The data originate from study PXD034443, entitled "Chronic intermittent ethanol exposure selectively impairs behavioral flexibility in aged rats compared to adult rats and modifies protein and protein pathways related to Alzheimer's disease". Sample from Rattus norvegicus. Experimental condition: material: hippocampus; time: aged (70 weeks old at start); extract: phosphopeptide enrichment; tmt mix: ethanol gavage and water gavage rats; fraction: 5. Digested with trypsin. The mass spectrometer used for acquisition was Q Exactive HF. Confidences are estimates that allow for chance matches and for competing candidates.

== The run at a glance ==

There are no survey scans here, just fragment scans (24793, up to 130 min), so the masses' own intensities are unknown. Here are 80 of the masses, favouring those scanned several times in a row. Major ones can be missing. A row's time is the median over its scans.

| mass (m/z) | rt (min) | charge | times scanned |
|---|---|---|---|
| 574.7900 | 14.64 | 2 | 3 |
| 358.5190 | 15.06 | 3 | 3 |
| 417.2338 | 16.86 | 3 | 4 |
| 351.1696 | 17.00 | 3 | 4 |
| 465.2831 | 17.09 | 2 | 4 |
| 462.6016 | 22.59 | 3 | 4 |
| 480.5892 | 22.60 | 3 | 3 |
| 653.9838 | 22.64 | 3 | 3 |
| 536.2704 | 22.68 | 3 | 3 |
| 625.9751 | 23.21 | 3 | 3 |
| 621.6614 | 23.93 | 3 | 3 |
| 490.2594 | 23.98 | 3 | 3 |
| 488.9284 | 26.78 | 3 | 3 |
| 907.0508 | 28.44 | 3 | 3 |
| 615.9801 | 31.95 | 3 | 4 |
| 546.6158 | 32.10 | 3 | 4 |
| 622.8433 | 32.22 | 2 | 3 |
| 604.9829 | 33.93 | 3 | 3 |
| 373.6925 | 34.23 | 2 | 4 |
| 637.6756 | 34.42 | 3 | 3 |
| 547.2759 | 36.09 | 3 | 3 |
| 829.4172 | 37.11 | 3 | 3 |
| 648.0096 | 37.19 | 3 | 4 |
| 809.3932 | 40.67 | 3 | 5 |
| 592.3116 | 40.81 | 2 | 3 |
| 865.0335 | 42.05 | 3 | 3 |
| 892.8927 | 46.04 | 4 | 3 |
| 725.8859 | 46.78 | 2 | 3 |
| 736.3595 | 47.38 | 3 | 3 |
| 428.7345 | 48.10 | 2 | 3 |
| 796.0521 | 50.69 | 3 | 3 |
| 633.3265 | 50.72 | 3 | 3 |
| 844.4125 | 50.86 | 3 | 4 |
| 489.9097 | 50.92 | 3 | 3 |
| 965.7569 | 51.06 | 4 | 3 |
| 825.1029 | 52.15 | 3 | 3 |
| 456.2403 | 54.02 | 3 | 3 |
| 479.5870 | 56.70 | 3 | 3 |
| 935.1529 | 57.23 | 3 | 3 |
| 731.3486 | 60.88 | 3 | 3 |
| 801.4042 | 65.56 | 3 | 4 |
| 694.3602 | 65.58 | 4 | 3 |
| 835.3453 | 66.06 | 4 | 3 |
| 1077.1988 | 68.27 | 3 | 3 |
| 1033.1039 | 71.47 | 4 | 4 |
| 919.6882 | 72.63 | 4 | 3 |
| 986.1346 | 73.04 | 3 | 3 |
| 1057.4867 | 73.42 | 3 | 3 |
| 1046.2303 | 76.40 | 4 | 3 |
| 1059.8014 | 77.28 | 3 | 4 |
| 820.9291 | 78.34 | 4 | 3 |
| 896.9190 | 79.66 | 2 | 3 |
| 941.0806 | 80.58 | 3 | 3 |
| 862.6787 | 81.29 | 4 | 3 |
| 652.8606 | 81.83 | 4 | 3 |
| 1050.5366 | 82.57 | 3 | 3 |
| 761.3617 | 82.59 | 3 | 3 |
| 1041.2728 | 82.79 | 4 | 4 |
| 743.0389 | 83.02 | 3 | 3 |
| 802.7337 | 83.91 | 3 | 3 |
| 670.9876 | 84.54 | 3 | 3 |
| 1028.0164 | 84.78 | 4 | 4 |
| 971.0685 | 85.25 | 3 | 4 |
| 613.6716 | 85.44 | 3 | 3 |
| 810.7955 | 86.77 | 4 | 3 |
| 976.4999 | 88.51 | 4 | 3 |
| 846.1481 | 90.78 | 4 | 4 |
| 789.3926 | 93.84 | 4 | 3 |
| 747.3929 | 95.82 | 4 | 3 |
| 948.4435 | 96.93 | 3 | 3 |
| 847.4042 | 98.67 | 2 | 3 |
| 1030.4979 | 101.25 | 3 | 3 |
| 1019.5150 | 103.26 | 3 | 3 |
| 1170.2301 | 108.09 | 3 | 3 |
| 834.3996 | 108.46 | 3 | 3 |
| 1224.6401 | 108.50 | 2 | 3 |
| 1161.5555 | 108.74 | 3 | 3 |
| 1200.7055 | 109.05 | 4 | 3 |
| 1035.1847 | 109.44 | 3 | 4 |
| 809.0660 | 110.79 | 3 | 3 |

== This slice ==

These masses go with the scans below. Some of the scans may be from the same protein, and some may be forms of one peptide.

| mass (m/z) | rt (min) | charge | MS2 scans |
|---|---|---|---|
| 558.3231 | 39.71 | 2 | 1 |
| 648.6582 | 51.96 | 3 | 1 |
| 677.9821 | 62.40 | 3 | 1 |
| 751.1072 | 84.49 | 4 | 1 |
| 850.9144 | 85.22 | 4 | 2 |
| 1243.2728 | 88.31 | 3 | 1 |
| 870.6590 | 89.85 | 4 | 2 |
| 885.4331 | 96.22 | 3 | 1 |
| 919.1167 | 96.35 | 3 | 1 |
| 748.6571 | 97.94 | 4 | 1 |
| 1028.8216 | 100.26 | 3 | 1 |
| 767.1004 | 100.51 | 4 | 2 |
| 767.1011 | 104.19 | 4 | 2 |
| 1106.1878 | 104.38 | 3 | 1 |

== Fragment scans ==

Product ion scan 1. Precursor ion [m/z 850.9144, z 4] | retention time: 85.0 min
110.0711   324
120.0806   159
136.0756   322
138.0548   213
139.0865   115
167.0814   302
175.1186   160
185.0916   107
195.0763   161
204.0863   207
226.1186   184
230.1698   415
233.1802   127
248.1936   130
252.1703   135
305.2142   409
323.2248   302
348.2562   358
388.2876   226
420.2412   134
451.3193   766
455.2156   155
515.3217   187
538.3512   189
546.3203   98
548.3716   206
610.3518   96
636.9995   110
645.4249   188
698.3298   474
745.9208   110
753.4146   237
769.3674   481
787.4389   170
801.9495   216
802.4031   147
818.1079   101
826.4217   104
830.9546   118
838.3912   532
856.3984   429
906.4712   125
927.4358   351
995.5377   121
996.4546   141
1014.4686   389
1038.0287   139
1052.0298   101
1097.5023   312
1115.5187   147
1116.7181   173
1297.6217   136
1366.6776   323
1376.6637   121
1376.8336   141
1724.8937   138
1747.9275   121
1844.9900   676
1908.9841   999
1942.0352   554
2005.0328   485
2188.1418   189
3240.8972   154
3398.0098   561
Shortlist:
1) (tmtpro)-DYN(deam)AS(ph)ASTISPPSSM(ox)EEDK(tmtpro)FSK(tmtpro) (confidence 65%)
Assignments:
120.08,F immonium
136.08,Y immonium
305.21,intact tag
420.24,b1
451.32,y1
538.35,y2
637.00,y11 3+
698.33,b3
745.92,y7 2+
769.37,b4
826.42,prec-H3PO4 4+
838.39,b5-H3PO4
906.47,y10 2+
996.45,b7-H3PO4
1038.03,y13-H2O 2+
1097.50,b8-H3PO4
1297.62,b10-H3PO4
1724.89,y9
1747.93,y10-CH4SO
1844.99,y11-CH4SO
1908.98,y11
1942.04,y12-CH4SO
2188.14,y14-H2O

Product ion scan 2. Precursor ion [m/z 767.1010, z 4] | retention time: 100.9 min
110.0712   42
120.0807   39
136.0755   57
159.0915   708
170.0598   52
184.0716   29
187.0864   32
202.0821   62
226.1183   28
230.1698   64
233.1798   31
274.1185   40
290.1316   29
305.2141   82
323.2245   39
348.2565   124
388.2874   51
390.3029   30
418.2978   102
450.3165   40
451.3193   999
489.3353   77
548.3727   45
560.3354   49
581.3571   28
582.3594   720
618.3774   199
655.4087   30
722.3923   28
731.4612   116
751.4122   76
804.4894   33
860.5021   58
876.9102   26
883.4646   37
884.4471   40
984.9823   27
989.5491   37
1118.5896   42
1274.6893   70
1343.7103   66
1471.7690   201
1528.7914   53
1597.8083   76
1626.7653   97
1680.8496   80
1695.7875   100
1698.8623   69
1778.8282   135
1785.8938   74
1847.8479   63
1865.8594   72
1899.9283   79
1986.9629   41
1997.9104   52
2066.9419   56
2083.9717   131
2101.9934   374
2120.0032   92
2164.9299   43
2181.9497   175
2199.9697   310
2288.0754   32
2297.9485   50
Shortlist:
1) (tmtpro)-IAELEEERS(ph)QGS(ph)TSNSDWMK(tmtpro) (confidence 65%)
2) (tmtpro)-IAELEEERS(ph)QGSTS(ph)NSDWMK(tmtpro) (confidence 15%)
3) (tmtpro)-IAELEEERS(ph)QGST(ph)SNSDWMK(tmtpro) (confidence 10%)
4) (tmtpro)-IAELEEERS(ph)QGSTSNS(ph)DWMK(tmtpro) (confidence 5%)
Same sequence; the site is what is uncertain.
Assignments for the first candidate:
159.09,W immonium
184.07,SN-H2O internal
202.08,SN internal
305.21,intact tag
390.30,a1
418.30,b1
451.32,y1
489.34,b2
582.36,y2
618.38,b3
731.46,b4
751.41,y3-NH3
860.50,b5
883.46,y4
989.55,b6
1118.59,b7
1274.69,b8
1343.71,b9-H3PO4
1471.77,b10-H3PO4
1528.79,b11-H3PO4
1626.77,b11
1695.79,b12-H3PO4
1997.91,b15-H3PO4
2199.97,b17-H3PO4
2297.95,b17

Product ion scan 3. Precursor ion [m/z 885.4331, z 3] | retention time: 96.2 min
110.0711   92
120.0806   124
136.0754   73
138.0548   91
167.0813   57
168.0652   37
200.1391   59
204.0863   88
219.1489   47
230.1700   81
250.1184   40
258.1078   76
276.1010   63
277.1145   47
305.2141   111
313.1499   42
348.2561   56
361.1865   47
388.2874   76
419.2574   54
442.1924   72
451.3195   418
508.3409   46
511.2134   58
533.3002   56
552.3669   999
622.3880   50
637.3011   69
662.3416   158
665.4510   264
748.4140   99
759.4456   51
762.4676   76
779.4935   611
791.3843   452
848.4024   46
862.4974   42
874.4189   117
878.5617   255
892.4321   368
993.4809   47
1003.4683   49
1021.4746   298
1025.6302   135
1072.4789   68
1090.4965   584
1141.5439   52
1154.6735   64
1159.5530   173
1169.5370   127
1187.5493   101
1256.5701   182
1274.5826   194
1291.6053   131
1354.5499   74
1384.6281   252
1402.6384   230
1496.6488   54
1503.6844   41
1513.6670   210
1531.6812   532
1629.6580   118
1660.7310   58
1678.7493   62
Shortlist:
1) (tmtpro)-NNEETES(ph)PSQEFVNITK(tmtpro) (confidence 98%)
Assignments:
120.08,F immonium
258.11,QE internal
305.21,intact tag
313.15,PSQ internal
361.19,FVN internal
419.26,b1
442.19,PSQE internal
451.32,y1
533.30,b2
552.37,y2
662.34,b3
665.45,y3
762.47,y4-NH3
779.49,y4
791.38,b4
874.42,b5-H2O
878.56,y5
892.43,b5
993.48,a6
1003.47,b6-H2O
1021.47,b6
1025.63,y6
1090.50,b7-H3PO4
1154.67,y7
1187.55,b8-H3PO4
1274.58,b9-H3PO4
1354.55,b9-H2O
1402.64,b10-H3PO4
1531.68,b11-H3PO4
1629.66,b11
1678.75,b12-H3PO4

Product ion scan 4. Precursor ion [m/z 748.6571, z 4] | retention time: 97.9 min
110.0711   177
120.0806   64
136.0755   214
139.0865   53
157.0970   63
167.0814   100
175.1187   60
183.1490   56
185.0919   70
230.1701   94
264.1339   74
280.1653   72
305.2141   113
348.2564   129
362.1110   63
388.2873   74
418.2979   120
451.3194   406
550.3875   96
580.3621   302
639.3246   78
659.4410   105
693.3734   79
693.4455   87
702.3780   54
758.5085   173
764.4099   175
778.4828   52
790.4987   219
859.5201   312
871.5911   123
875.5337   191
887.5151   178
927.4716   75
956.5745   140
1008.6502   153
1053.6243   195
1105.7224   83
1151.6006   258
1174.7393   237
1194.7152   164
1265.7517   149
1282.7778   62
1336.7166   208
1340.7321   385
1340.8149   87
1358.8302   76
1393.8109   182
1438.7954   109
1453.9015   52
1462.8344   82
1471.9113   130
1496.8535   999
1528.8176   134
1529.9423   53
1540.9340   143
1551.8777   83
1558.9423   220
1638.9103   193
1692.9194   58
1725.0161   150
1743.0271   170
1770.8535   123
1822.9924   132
Shortlist:
1) (tmtpro)-LSPAK(tmtpro)S(ph)PSLSPSPPS(ph)PIEK(tmtpro) (confidence 90%)
Assignments:
305.21,intact tag
362.11,PPS(ph) internal
418.30,b1
451.32,y1
580.36,y2
693.45,y3
790.50,y4
859.52,y5-H3PO4
956.57,y6-H3PO4
1053.62,y7-H3PO4
1105.72,b5
1151.60,y7
1174.74,b6-H3PO4
1358.83,b8-H3PO4
1438.80,b8-H2O
1471.91,b9-H3PO4
1551.88,b9-H2O
1558.94,b10-H3PO4
1638.91,b10-H2O
1743.03,b12-H3PO4
1822.99,b12-H2O

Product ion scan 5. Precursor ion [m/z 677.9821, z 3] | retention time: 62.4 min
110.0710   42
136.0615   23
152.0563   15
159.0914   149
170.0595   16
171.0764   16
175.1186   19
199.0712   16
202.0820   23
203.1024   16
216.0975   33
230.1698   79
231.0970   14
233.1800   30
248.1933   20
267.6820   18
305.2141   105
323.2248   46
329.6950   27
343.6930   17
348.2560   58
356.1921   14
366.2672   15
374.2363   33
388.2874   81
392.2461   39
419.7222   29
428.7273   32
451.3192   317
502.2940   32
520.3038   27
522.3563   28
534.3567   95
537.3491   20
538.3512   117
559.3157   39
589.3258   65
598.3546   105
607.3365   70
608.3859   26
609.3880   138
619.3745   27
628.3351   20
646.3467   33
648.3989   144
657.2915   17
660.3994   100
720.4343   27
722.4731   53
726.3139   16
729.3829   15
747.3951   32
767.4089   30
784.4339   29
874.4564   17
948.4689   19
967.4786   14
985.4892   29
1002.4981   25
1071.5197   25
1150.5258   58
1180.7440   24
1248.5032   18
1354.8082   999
Shortlist:
1) (tmtpro)-S(ph)QGSTSNSDWM(ox)K(tmtpro) (confidence 50%)
2) (tmtpro)-SQGS(ph)TSNSDWM(ox)K(tmtpro) (confidence 35%)
Same sequence; the site is what is uncertain.
Assignments for the first candidate:
159.09,W immonium
305.21,intact tag
451.32,y1
502.29,b2-H3PO4
534.36,y2-CH4SO
559.32,b3-H3PO4
598.35,y2
646.35,b4-H3PO4
657.29,b3
720.43,y3-CH4SO
726.31,b4-H2O
747.40,b5-H3PO4
767.41,y3-NH3
784.43,y3
948.47,b7-H3PO4
1150.53,b9-H3PO4
1248.50,b9

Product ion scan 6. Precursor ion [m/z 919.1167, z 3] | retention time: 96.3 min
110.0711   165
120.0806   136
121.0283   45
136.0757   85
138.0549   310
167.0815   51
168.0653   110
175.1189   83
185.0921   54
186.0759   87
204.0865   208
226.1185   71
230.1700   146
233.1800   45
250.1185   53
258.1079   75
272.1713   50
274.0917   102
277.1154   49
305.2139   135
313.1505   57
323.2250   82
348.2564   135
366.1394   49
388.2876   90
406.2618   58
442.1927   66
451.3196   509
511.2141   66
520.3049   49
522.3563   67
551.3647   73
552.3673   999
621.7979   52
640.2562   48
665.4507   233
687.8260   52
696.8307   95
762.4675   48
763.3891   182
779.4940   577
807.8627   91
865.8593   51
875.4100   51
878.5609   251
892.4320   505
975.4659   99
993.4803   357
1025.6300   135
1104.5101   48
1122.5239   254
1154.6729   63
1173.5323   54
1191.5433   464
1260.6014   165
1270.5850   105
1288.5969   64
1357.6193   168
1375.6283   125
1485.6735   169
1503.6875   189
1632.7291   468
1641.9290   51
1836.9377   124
Relative to scan 3, the neutral mass is about 101.05 Da heavier. Shared peaks include that scan's y1, y2, y3, y4, y5, y6 and y7. Moved by the same mass: scan 3's b1 to 520.30 (b2 here), b3 to 763.39 (b4 here), b4 to 892.43 (b5 here), b5 to 993.48 (b6 here), b6 to 1122.52 (b7 here).
Shortlist:
1) (tmtpro)-TNNEETES(ph)PSQEFVNITK(tmtpro) (confidence 90%)
2) (tmtpro)-TNNEETESPS(ph)QEFVNITK(tmtpro) (confidence 5%)
Same sequence; the site is what is uncertain.
Assignments for the first candidate:
120.08,F immonium
167.08,PS-H2O internal
185.09,PS internal
258.11,QE internal
305.21,intact tag
313.15,PSQ internal
406.26,b1
442.19,PSQE internal
451.32,y1
520.30,b2
552.37,y2
665.45,y3
762.47,y4-NH3
763.39,b4
779.49,y4
875.41,b5-NH3
878.56,y5
892.43,b5
975.47,b6-H2O
993.48,b6
1025.63,y6
1104.51,b7-H2O
1122.52,b7
1154.67,y7
1191.54,b8-H3PO4
1288.60,b9-H3PO4
1375.63,b10-H3PO4
1503.69,b11-H3PO4
1632.73,b12-H3PO4

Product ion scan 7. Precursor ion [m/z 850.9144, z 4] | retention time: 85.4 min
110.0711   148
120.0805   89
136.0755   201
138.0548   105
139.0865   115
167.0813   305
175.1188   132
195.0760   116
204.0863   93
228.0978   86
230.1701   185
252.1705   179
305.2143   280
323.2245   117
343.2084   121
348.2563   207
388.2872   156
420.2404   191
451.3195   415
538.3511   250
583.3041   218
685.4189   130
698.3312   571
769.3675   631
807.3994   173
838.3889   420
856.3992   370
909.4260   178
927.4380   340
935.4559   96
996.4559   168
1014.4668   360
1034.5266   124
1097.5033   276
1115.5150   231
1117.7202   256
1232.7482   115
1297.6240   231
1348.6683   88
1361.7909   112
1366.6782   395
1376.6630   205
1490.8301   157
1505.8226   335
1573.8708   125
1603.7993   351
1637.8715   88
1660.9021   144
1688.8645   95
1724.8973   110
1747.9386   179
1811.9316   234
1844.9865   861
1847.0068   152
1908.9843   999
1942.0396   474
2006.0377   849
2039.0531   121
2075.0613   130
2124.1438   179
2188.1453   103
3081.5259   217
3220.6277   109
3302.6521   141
Shortlist:
1) (tmtpro)-DYN(deam)AS(ph)ASTISPPSSM(ox)EEDK(tmtpro)FSK(tmtpro) (confidence 90%)
Assignments:
120.08,F immonium
136.08,Y immonium
305.21,intact tag
420.24,b1
451.32,y1
538.35,y2
583.30,b2
685.42,y3
698.33,b3
769.37,b4
838.39,b5-H3PO4
909.43,b6-H3PO4
996.46,b7-H3PO4
1097.50,b8-H3PO4
1117.72,y4
1232.75,y5
1297.62,b10-H3PO4
1361.79,y6
1490.83,y7
1573.87,y8-CH4SO
1637.87,y8
1660.90,y9-CH4SO
1724.90,y9
1747.94,y10-CH4SO
1811.93,y10
1844.99,y11-CH4SO
1908.98,y11
1942.04,y12-CH4SO
2006.04,y12
2075.06,y13-H2O
2188.15,y14-H2O

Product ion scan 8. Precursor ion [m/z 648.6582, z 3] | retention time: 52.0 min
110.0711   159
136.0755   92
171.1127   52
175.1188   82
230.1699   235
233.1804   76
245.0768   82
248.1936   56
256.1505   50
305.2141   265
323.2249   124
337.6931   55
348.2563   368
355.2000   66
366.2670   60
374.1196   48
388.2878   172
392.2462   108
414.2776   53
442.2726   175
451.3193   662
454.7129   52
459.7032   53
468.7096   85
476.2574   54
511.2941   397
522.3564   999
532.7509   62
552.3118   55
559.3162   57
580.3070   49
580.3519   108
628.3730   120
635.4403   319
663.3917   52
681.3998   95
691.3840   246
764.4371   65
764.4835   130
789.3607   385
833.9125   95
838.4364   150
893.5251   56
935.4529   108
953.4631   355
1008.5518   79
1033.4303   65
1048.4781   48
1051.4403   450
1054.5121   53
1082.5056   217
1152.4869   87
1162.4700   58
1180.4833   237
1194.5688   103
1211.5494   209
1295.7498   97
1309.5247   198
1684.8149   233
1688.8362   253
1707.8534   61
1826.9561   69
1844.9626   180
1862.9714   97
Shortlist:
1) (tmtpro)-HS(ph)PTEDEEIAK(tmtpro) (confidence 99%)
Assignments:
110.07,H immonium
245.08,ED internal
256.15,b2-H3PO4 2+
305.21,intact tag
355.20,b4-H3PO4 2+
374.12,EDE internal
414.28,a1
442.27,b1
451.32,y1
459.70,b5-H2O 2+
468.71,b5 2+
511.29,b2-H3PO4
522.36,y2
635.44,y3
764.48,y4
789.36,b4-H2O
838.44,b5-H3PO4
893.53,y5
953.46,b6-H3PO4
1008.55,y6
1033.43,b6-H2O
1051.44,b6
1082.51,b7-H3PO4
1152.49,a7
1162.47,b7-H2O
1180.48,b7
1211.55,b8-H3PO4
1309.52,b8

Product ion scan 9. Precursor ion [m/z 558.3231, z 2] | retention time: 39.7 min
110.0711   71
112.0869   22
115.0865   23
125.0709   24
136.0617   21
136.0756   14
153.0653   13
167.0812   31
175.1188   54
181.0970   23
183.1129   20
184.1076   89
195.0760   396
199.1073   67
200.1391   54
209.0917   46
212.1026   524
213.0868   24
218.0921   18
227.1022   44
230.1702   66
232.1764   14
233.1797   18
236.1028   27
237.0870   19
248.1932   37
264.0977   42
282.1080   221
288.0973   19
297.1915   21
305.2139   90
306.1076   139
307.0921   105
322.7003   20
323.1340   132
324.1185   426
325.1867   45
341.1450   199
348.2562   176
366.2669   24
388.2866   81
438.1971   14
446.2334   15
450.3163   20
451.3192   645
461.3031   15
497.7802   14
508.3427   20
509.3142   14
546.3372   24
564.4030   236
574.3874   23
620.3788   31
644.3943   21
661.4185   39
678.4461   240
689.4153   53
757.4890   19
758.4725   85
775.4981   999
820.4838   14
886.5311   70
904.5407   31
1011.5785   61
Shortlist:
1) NPEPNIK(tmtpro) (confidence 98%)
Assignments:
184.11,a2
195.08,b2-NH3
199.11,PE-CO internal
209.09,PE-H2O internal
212.10,b2
227.10,PE internal
305.21,intact tag
323.13,b3-H2O
324.12,b3-NH3
325.19,PNI internal
341.15,b3
438.20,b4
451.32,y1
564.40,y2
661.42,y3-NH3
678.45,y3
757.49,y4-H2O
758.47,y4-NH3
775.50,y4
886.53,y5-H2O
904.54,y5

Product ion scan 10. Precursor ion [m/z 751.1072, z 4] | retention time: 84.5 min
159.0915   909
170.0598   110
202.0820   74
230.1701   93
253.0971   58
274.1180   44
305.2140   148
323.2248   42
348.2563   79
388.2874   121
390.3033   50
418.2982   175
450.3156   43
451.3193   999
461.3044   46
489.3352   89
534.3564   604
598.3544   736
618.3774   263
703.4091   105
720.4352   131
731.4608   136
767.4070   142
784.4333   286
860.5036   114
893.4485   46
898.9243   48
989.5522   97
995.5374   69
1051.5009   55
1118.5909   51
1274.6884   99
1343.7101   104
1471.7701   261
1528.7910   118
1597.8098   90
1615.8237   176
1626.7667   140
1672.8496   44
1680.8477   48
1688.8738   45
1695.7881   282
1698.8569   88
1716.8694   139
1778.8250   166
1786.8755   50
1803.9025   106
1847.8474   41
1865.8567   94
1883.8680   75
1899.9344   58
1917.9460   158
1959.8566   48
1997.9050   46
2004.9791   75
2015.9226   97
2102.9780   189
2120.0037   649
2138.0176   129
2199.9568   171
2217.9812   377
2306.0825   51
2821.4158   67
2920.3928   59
Shortlist:
1) (tmtpro)-IAELEEERS(ph)QGSTSNSDWM(ox)K(tmtpro) (confidence 90%)
2) (tmtpro)-IAELEEERSQGS(ph)TSNSDWM(ox)K(tmtpro) (confidence 5%)
Same sequence; the site is what is uncertain.
Assignments for the first candidate:
159.09,W immonium
202.08,SN internal
305.21,intact tag
390.30,a1
418.30,b1
451.32,y1
489.34,b2
534.36,y2-CH4SO
598.35,y2
618.38,b3
720.44,y3-CH4SO
731.46,b4
767.41,y3-NH3
784.43,y3
860.50,b5
898.92,b13-H2O 2+
989.55,b6
1118.59,b7
1274.69,b8
1343.71,b9-H3PO4
1471.77,b10-H3PO4
1528.79,b11-H3PO4
1615.82,b12-H3PO4
1626.77,b11
1695.79,b12-H2O
1716.87,b13-H3PO4
1803.90,b14-H3PO4
1883.87,b14-H2O
1917.95,b15-H3PO4
1997.91,b15-H2O
2004.98,b16-H3PO4
2015.92,b15
2120.00,b17-H3PO4
2199.96,b17-H2O
2217.98,b17
2306.08,b18-H3PO4

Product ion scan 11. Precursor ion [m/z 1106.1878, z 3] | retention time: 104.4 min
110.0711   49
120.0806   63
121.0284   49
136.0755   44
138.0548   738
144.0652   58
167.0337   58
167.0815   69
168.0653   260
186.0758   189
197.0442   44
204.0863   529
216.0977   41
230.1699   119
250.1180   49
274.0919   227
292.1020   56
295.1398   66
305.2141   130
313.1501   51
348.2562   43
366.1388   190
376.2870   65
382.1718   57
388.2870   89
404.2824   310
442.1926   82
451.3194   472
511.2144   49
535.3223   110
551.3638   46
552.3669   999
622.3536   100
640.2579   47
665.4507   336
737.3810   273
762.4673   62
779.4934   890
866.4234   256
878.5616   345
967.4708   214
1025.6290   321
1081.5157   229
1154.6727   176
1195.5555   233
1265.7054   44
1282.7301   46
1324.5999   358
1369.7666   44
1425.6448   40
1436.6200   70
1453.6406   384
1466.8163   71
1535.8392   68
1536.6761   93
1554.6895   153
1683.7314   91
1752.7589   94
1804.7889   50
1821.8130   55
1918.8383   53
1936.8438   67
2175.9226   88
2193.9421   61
Compared with scan 6, the neutral mass is about 561.21 Da heavier. Shared peaks include that scan's y1, y2, y3, y4, y5, y6 and y7. Shifted by that mass: scan 6's b1 to 967.47 (b6 here), b2 to 1081.52 (b7 here), b4 to 1324.60 (b9 here), b5 to 1453.64 (b10 here), b6 to 1554.69 (b11 here).
Shortlist:
1) (tmtpro)-VMSDETNNEETES(ph)PSQEFVNITK(tmtpro) (confidence 99%)
Assignments:
120.08,F immonium
216.10,TN internal
295.14,PSQ-H2O internal
305.21,intact tag
313.15,PSQ internal
376.29,a1
404.28,b1
442.19,PSQE internal
451.32,y1
535.32,b2
552.37,y2
622.35,b3
665.45,y3
737.38,b4
762.47,y4-NH3
779.49,y4
866.42,b5
878.56,y5
967.47,b6
1025.63,y6
1081.52,b7
1154.67,y7
1195.56,b8
1265.71,y8-NH3
1282.73,y8
1324.60,b9
1369.77,y9
1425.64,a10
1436.62,b10-NH3
1453.64,b10
1466.82,y10
1535.84,y11-H3PO4
1536.68,b11-H2O
1554.69,b11
1683.73,b12
1752.76,b13-H3PO4
1936.84,b15-H3PO4
2193.94,b17-H3PO4

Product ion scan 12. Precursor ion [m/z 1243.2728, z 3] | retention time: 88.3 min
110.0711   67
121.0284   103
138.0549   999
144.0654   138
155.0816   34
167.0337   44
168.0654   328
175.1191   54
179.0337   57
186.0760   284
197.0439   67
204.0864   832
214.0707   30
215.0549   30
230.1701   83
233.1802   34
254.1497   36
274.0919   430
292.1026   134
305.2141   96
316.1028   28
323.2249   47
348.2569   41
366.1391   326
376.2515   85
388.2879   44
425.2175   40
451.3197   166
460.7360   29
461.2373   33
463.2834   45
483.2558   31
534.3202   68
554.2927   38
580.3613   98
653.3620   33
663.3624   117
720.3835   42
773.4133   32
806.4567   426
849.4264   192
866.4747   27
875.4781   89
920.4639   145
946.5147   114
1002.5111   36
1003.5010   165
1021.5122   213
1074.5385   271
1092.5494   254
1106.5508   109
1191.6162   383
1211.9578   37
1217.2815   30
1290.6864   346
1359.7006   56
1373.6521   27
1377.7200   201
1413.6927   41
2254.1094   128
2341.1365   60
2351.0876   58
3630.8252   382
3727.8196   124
Shortlist:
1) (tmtpro)-ASAEGEATAVVSPGVTQAVVEEHC(cam)AS(ph)PEEK(tmtpro) (confidence 99%)
Assignments:
110.07,H immonium
155.08,PG internal
254.15,PGV internal
305.21,intact tag
348.26,a1
376.25,b1
451.32,y1
463.28,b2
483.26,PGVTQ internal
534.32,b3
554.29,PGVTQA internal
580.36,y2
663.36,b4
720.38,b5
806.46,y4
849.43,b6
875.48,y5-H3PO4
920.46,b7
946.51,y6-H3PO4
1003.50,b8-H2O
1021.51,b8
1074.54,b9-H2O
1092.55,b9
1106.55,y7-H3PO4
1191.62,b10
1290.69,b11
1359.70,b12-H2O
1377.72,b12
2351.09,y18
3727.82,prec

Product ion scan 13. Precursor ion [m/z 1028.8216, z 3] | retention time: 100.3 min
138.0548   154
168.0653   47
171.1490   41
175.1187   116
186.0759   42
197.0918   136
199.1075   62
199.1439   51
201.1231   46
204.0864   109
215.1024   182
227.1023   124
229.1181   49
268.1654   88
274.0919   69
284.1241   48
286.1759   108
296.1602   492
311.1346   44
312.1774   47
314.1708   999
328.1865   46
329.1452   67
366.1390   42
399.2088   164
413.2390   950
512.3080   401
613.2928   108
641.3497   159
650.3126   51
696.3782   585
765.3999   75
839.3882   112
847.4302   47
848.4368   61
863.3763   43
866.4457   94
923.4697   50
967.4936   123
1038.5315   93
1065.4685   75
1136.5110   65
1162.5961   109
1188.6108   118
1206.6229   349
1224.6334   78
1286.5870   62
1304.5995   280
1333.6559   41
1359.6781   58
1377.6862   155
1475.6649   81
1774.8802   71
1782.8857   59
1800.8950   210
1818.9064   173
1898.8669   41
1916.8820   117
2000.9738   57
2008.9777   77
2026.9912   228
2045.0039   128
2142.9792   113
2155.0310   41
Shortlist:
1) (ac)-ATVVVEATEPEPSGSIGNPAATTS(ph)PSLSHR (confidence 99%)
Assignments:
171.15,VV-CO internal
175.12,y1
197.09,b2-H2O
199.11,EP-CO internal
199.14,VV internal
201.12,TV internal
215.10,b2
227.10,EP internal
229.12,VE internal
286.18,a3
296.16,b3-H2O
312.18,y2
314.17,b3
328.19,VVE internal
329.15,PSGS internal
399.21,y3
413.24,b4
512.31,b5
641.35,b6
696.38,y6
765.40,y7-H3PO4
863.38,y7
866.45,y8-H3PO4
967.49,y9-H3PO4
1038.53,y10-H3PO4
1065.47,y9
1136.51,y10
1206.62,y12-H3PO4
1286.59,y12-H2O
1304.60,y12
1377.69,y14-H3PO4
1475.66,y14
1818.91,y19-H3PO4
1898.87,y19-H2O
1916.88,y19
2045.00,y21-H3PO4
2142.98,y21

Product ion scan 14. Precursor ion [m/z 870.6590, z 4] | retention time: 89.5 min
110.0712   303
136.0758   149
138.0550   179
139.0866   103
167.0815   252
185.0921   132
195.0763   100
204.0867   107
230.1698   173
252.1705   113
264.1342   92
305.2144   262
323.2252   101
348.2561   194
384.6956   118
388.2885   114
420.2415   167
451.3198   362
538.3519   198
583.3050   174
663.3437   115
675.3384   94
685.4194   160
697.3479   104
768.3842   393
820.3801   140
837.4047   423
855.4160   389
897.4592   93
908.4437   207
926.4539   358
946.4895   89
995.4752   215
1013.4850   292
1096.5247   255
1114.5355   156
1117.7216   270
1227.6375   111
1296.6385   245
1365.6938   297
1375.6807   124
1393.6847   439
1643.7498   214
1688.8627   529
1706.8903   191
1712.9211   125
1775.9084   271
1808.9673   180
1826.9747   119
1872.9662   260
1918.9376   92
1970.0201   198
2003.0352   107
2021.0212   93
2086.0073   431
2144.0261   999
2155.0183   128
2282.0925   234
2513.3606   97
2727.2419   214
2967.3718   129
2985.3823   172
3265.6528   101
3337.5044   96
Relative to scan 7, the neutral mass is about 78.98 Da heavier. The peaks in common include scan 7's b1, b2, y1, y2, y3 and y4.
Shortlist:
1) (tmtpro)-DYNASASTIS(ph)PPSS(ph)M(ox)EEDK(tmtpro)FSK(tmtpro) (confidence 75%)
2) (tmtpro)-DYNASASTIS(ph)PPS(ph)SM(ox)EEDK(tmtpro)FSK(tmtpro) (confidence 20%)
Same sequence; the site is what is uncertain.
Assignments for the first candidate:
136.08,Y immonium
167.08,PS-H2O internal
185.09,PS internal
305.21,intact tag
420.24,b1
451.32,y1
538.35,y2
583.31,b2
685.42,y3
697.35,b3
768.38,b4
837.40,b5-H2O
855.42,b5
897.46,y10-H3PO4 2+
908.44,b6-H2O
926.45,b6
995.48,b7-H2O
1013.49,b7
1096.52,b8-H2O
1114.54,b8
1117.72,y4
1296.64,b10-H3PO4
1393.68,b11-H3PO4
1706.89,y9-H3PO4
2086.01,y12
2155.02,y13-H3PO4

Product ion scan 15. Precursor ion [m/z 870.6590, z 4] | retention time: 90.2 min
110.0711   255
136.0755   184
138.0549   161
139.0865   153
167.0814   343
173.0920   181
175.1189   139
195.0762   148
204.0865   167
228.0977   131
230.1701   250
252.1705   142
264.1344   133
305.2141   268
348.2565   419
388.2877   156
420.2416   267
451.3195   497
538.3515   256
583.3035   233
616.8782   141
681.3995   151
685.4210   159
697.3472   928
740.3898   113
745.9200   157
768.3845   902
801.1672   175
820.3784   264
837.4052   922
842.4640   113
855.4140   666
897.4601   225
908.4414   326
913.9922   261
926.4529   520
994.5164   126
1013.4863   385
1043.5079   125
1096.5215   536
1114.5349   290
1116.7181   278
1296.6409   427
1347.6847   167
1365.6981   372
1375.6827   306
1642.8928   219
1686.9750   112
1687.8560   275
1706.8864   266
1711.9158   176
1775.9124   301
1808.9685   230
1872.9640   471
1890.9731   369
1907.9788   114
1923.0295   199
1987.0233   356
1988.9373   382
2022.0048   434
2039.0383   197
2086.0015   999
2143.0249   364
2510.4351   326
Compared with scan 7, this peptide measures about 78.98 Da heavier. Recurring here: scan 7's b1, b2, y1, y2 and y3.
Shortlist:
1) (tmtpro)-DYNASASTIS(ph)PPSS(ph)M(ox)EEDK(tmtpro)FSK(tmtpro) (confidence 70%)
2) (tmtpro)-DYNASASTIS(ph)PPS(ph)SM(ox)EEDK(tmtpro)FSK(tmtpro) (confidence 30%)
Same sequence; the site is what is uncertain.
Assignments for the first candidate:
136.08,Y immonium
305.21,intact tag
420.24,b1
451.32,y1
538.35,y2
583.30,b2
616.88,y5 2+
681.40,y6 2+
685.42,y3
697.35,b3
740.39,a4
745.92,y7 2+
768.38,b4
837.41,b5-H2O
855.41,b5
897.46,y10-H3PO4 2+
908.44,b6-H2O
926.45,b6
994.52,y12-H3PO4 2+
1013.49,b7
1043.51,y12 2+
1096.52,b8-H2O
1114.53,b8
1296.64,b10-H3PO4
1706.89,y9-H3PO4
1890.97,y11-H3PO4
1988.94,y11
2022.00,y12-CH4SO
2086.00,y12

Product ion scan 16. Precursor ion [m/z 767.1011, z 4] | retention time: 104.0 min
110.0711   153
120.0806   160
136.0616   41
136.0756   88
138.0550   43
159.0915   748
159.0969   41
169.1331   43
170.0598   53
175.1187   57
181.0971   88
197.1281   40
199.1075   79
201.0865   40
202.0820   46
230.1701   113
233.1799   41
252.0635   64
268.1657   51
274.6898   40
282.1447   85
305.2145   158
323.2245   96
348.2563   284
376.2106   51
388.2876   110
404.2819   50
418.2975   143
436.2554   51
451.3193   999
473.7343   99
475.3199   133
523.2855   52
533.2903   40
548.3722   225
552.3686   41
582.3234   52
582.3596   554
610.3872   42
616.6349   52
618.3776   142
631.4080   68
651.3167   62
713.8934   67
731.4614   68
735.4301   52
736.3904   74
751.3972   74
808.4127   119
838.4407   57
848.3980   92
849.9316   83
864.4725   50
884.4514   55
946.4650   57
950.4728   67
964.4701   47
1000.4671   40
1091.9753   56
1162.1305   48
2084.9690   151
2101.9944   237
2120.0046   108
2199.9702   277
Shortlist:
1) (tmtpro)-IAELEEERS(ph)QGS(ph)TSNSDWMK(tmtpro) (confidence 30%)
2) (tmtpro)-IAELEEERS(ph)QGSTSNS(ph)DWMK(tmtpro) (confidence 20%)
3) (tmtpro)-IAELEEERS(ph)QGSTS(ph)NSDWMK(tmtpro) (confidence 20%)
4) (tmtpro)-IAELEEERS(ph)QGST(ph)SNSDWMK(tmtpro) (confidence 10%)
Same sequence; the site is what is uncertain.
Assignments for the first candidate:
159.09,W immonium
201.09,AE internal
202.08,SN internal
305.21,intact tag
376.21,y3-NH3 2+
418.30,b1
451.32,y1
582.36,y2
618.38,b3
731.46,b4
736.39,b10-H3PO4 2+
848.40,b12-H3PO4 2+
2199.97,b17-H3PO4

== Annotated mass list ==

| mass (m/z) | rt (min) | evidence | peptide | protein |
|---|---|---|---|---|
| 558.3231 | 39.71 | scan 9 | NPEPNIK(tmtpro) | Map1b |
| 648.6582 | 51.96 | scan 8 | (tmtpro)-HS(ph)PTEDEEIAK(tmtpro) | Map1b |
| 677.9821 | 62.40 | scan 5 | (tmtpro)-S(ph)QGSTSNSDWM(ox)K(tmtpro) (site uncertain) | Map1b |
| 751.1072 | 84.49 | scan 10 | (tmtpro)-IAELEEERS(ph)QGSTSNSDWM(ox)K(tmtpro) (site uncertain) | Map1b |
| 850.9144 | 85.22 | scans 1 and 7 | (tmtpro)-DYN(deam)AS(ph)ASTISPPSSM(ox)EEDK(tmtpro)FSK(tmtpro) | Map1b |
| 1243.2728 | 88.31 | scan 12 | (tmtpro)-ASAEGEATAVVSPGVTQAVVEEHC(cam)AS(ph)PEEK(tmtpro) | Map1b |
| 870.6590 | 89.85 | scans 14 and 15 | (tmtpro)-DYNASASTIS(ph)PPSS(ph)M(ox)EEDK(tmtpro)FSK(tmtpro) (site uncertain) | Map1b |
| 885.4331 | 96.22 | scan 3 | (tmtpro)-NNEETES(ph)PSQEFVNITK(tmtpro) | Map1b |
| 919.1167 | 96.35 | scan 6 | (tmtpro)-TNNEETES(ph)PSQEFVNITK(tmtpro) (site uncertain) | Map1b |
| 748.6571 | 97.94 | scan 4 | (tmtpro)-LSPAK(tmtpro)S(ph)PSLSPSPPS(ph)PIEK(tmtpro) | Map1b |
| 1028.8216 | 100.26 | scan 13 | (ac)-ATVVVEATEPEPSGSIGNPAATTS(ph)PSLSHR | Map1b |
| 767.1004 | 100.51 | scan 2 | (tmtpro)-IAELEEERS(ph)QGS(ph)TSNSDWMK(tmtpro) (site uncertain) | Map1b |
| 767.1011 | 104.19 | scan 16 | (tmtpro)-IAELEEERS(ph)QGS(ph)TSNSDWMK(tmtpro) (only a guess) | Map1b, if the peptide is right |
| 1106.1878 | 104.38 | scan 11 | (tmtpro)-VMSDETNNEETES(ph)PSQEFVNITK(tmtpro) | Map1b |

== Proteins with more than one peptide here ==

- Scans 2, 3, 4, 5, 6, 7, 8, 9, 10, 11, 12, 13, 14 and 15: 11 peptides of Microtubule-associated protein 1B (Map1b, P15205). These scans cover residues 2-31, 328-347, 367-373, 962-972, 1136-1158, 1192-1213, 1243-1261 and 1280-1309 of its 2461 residues. Scans 1 and 16 may belong here too.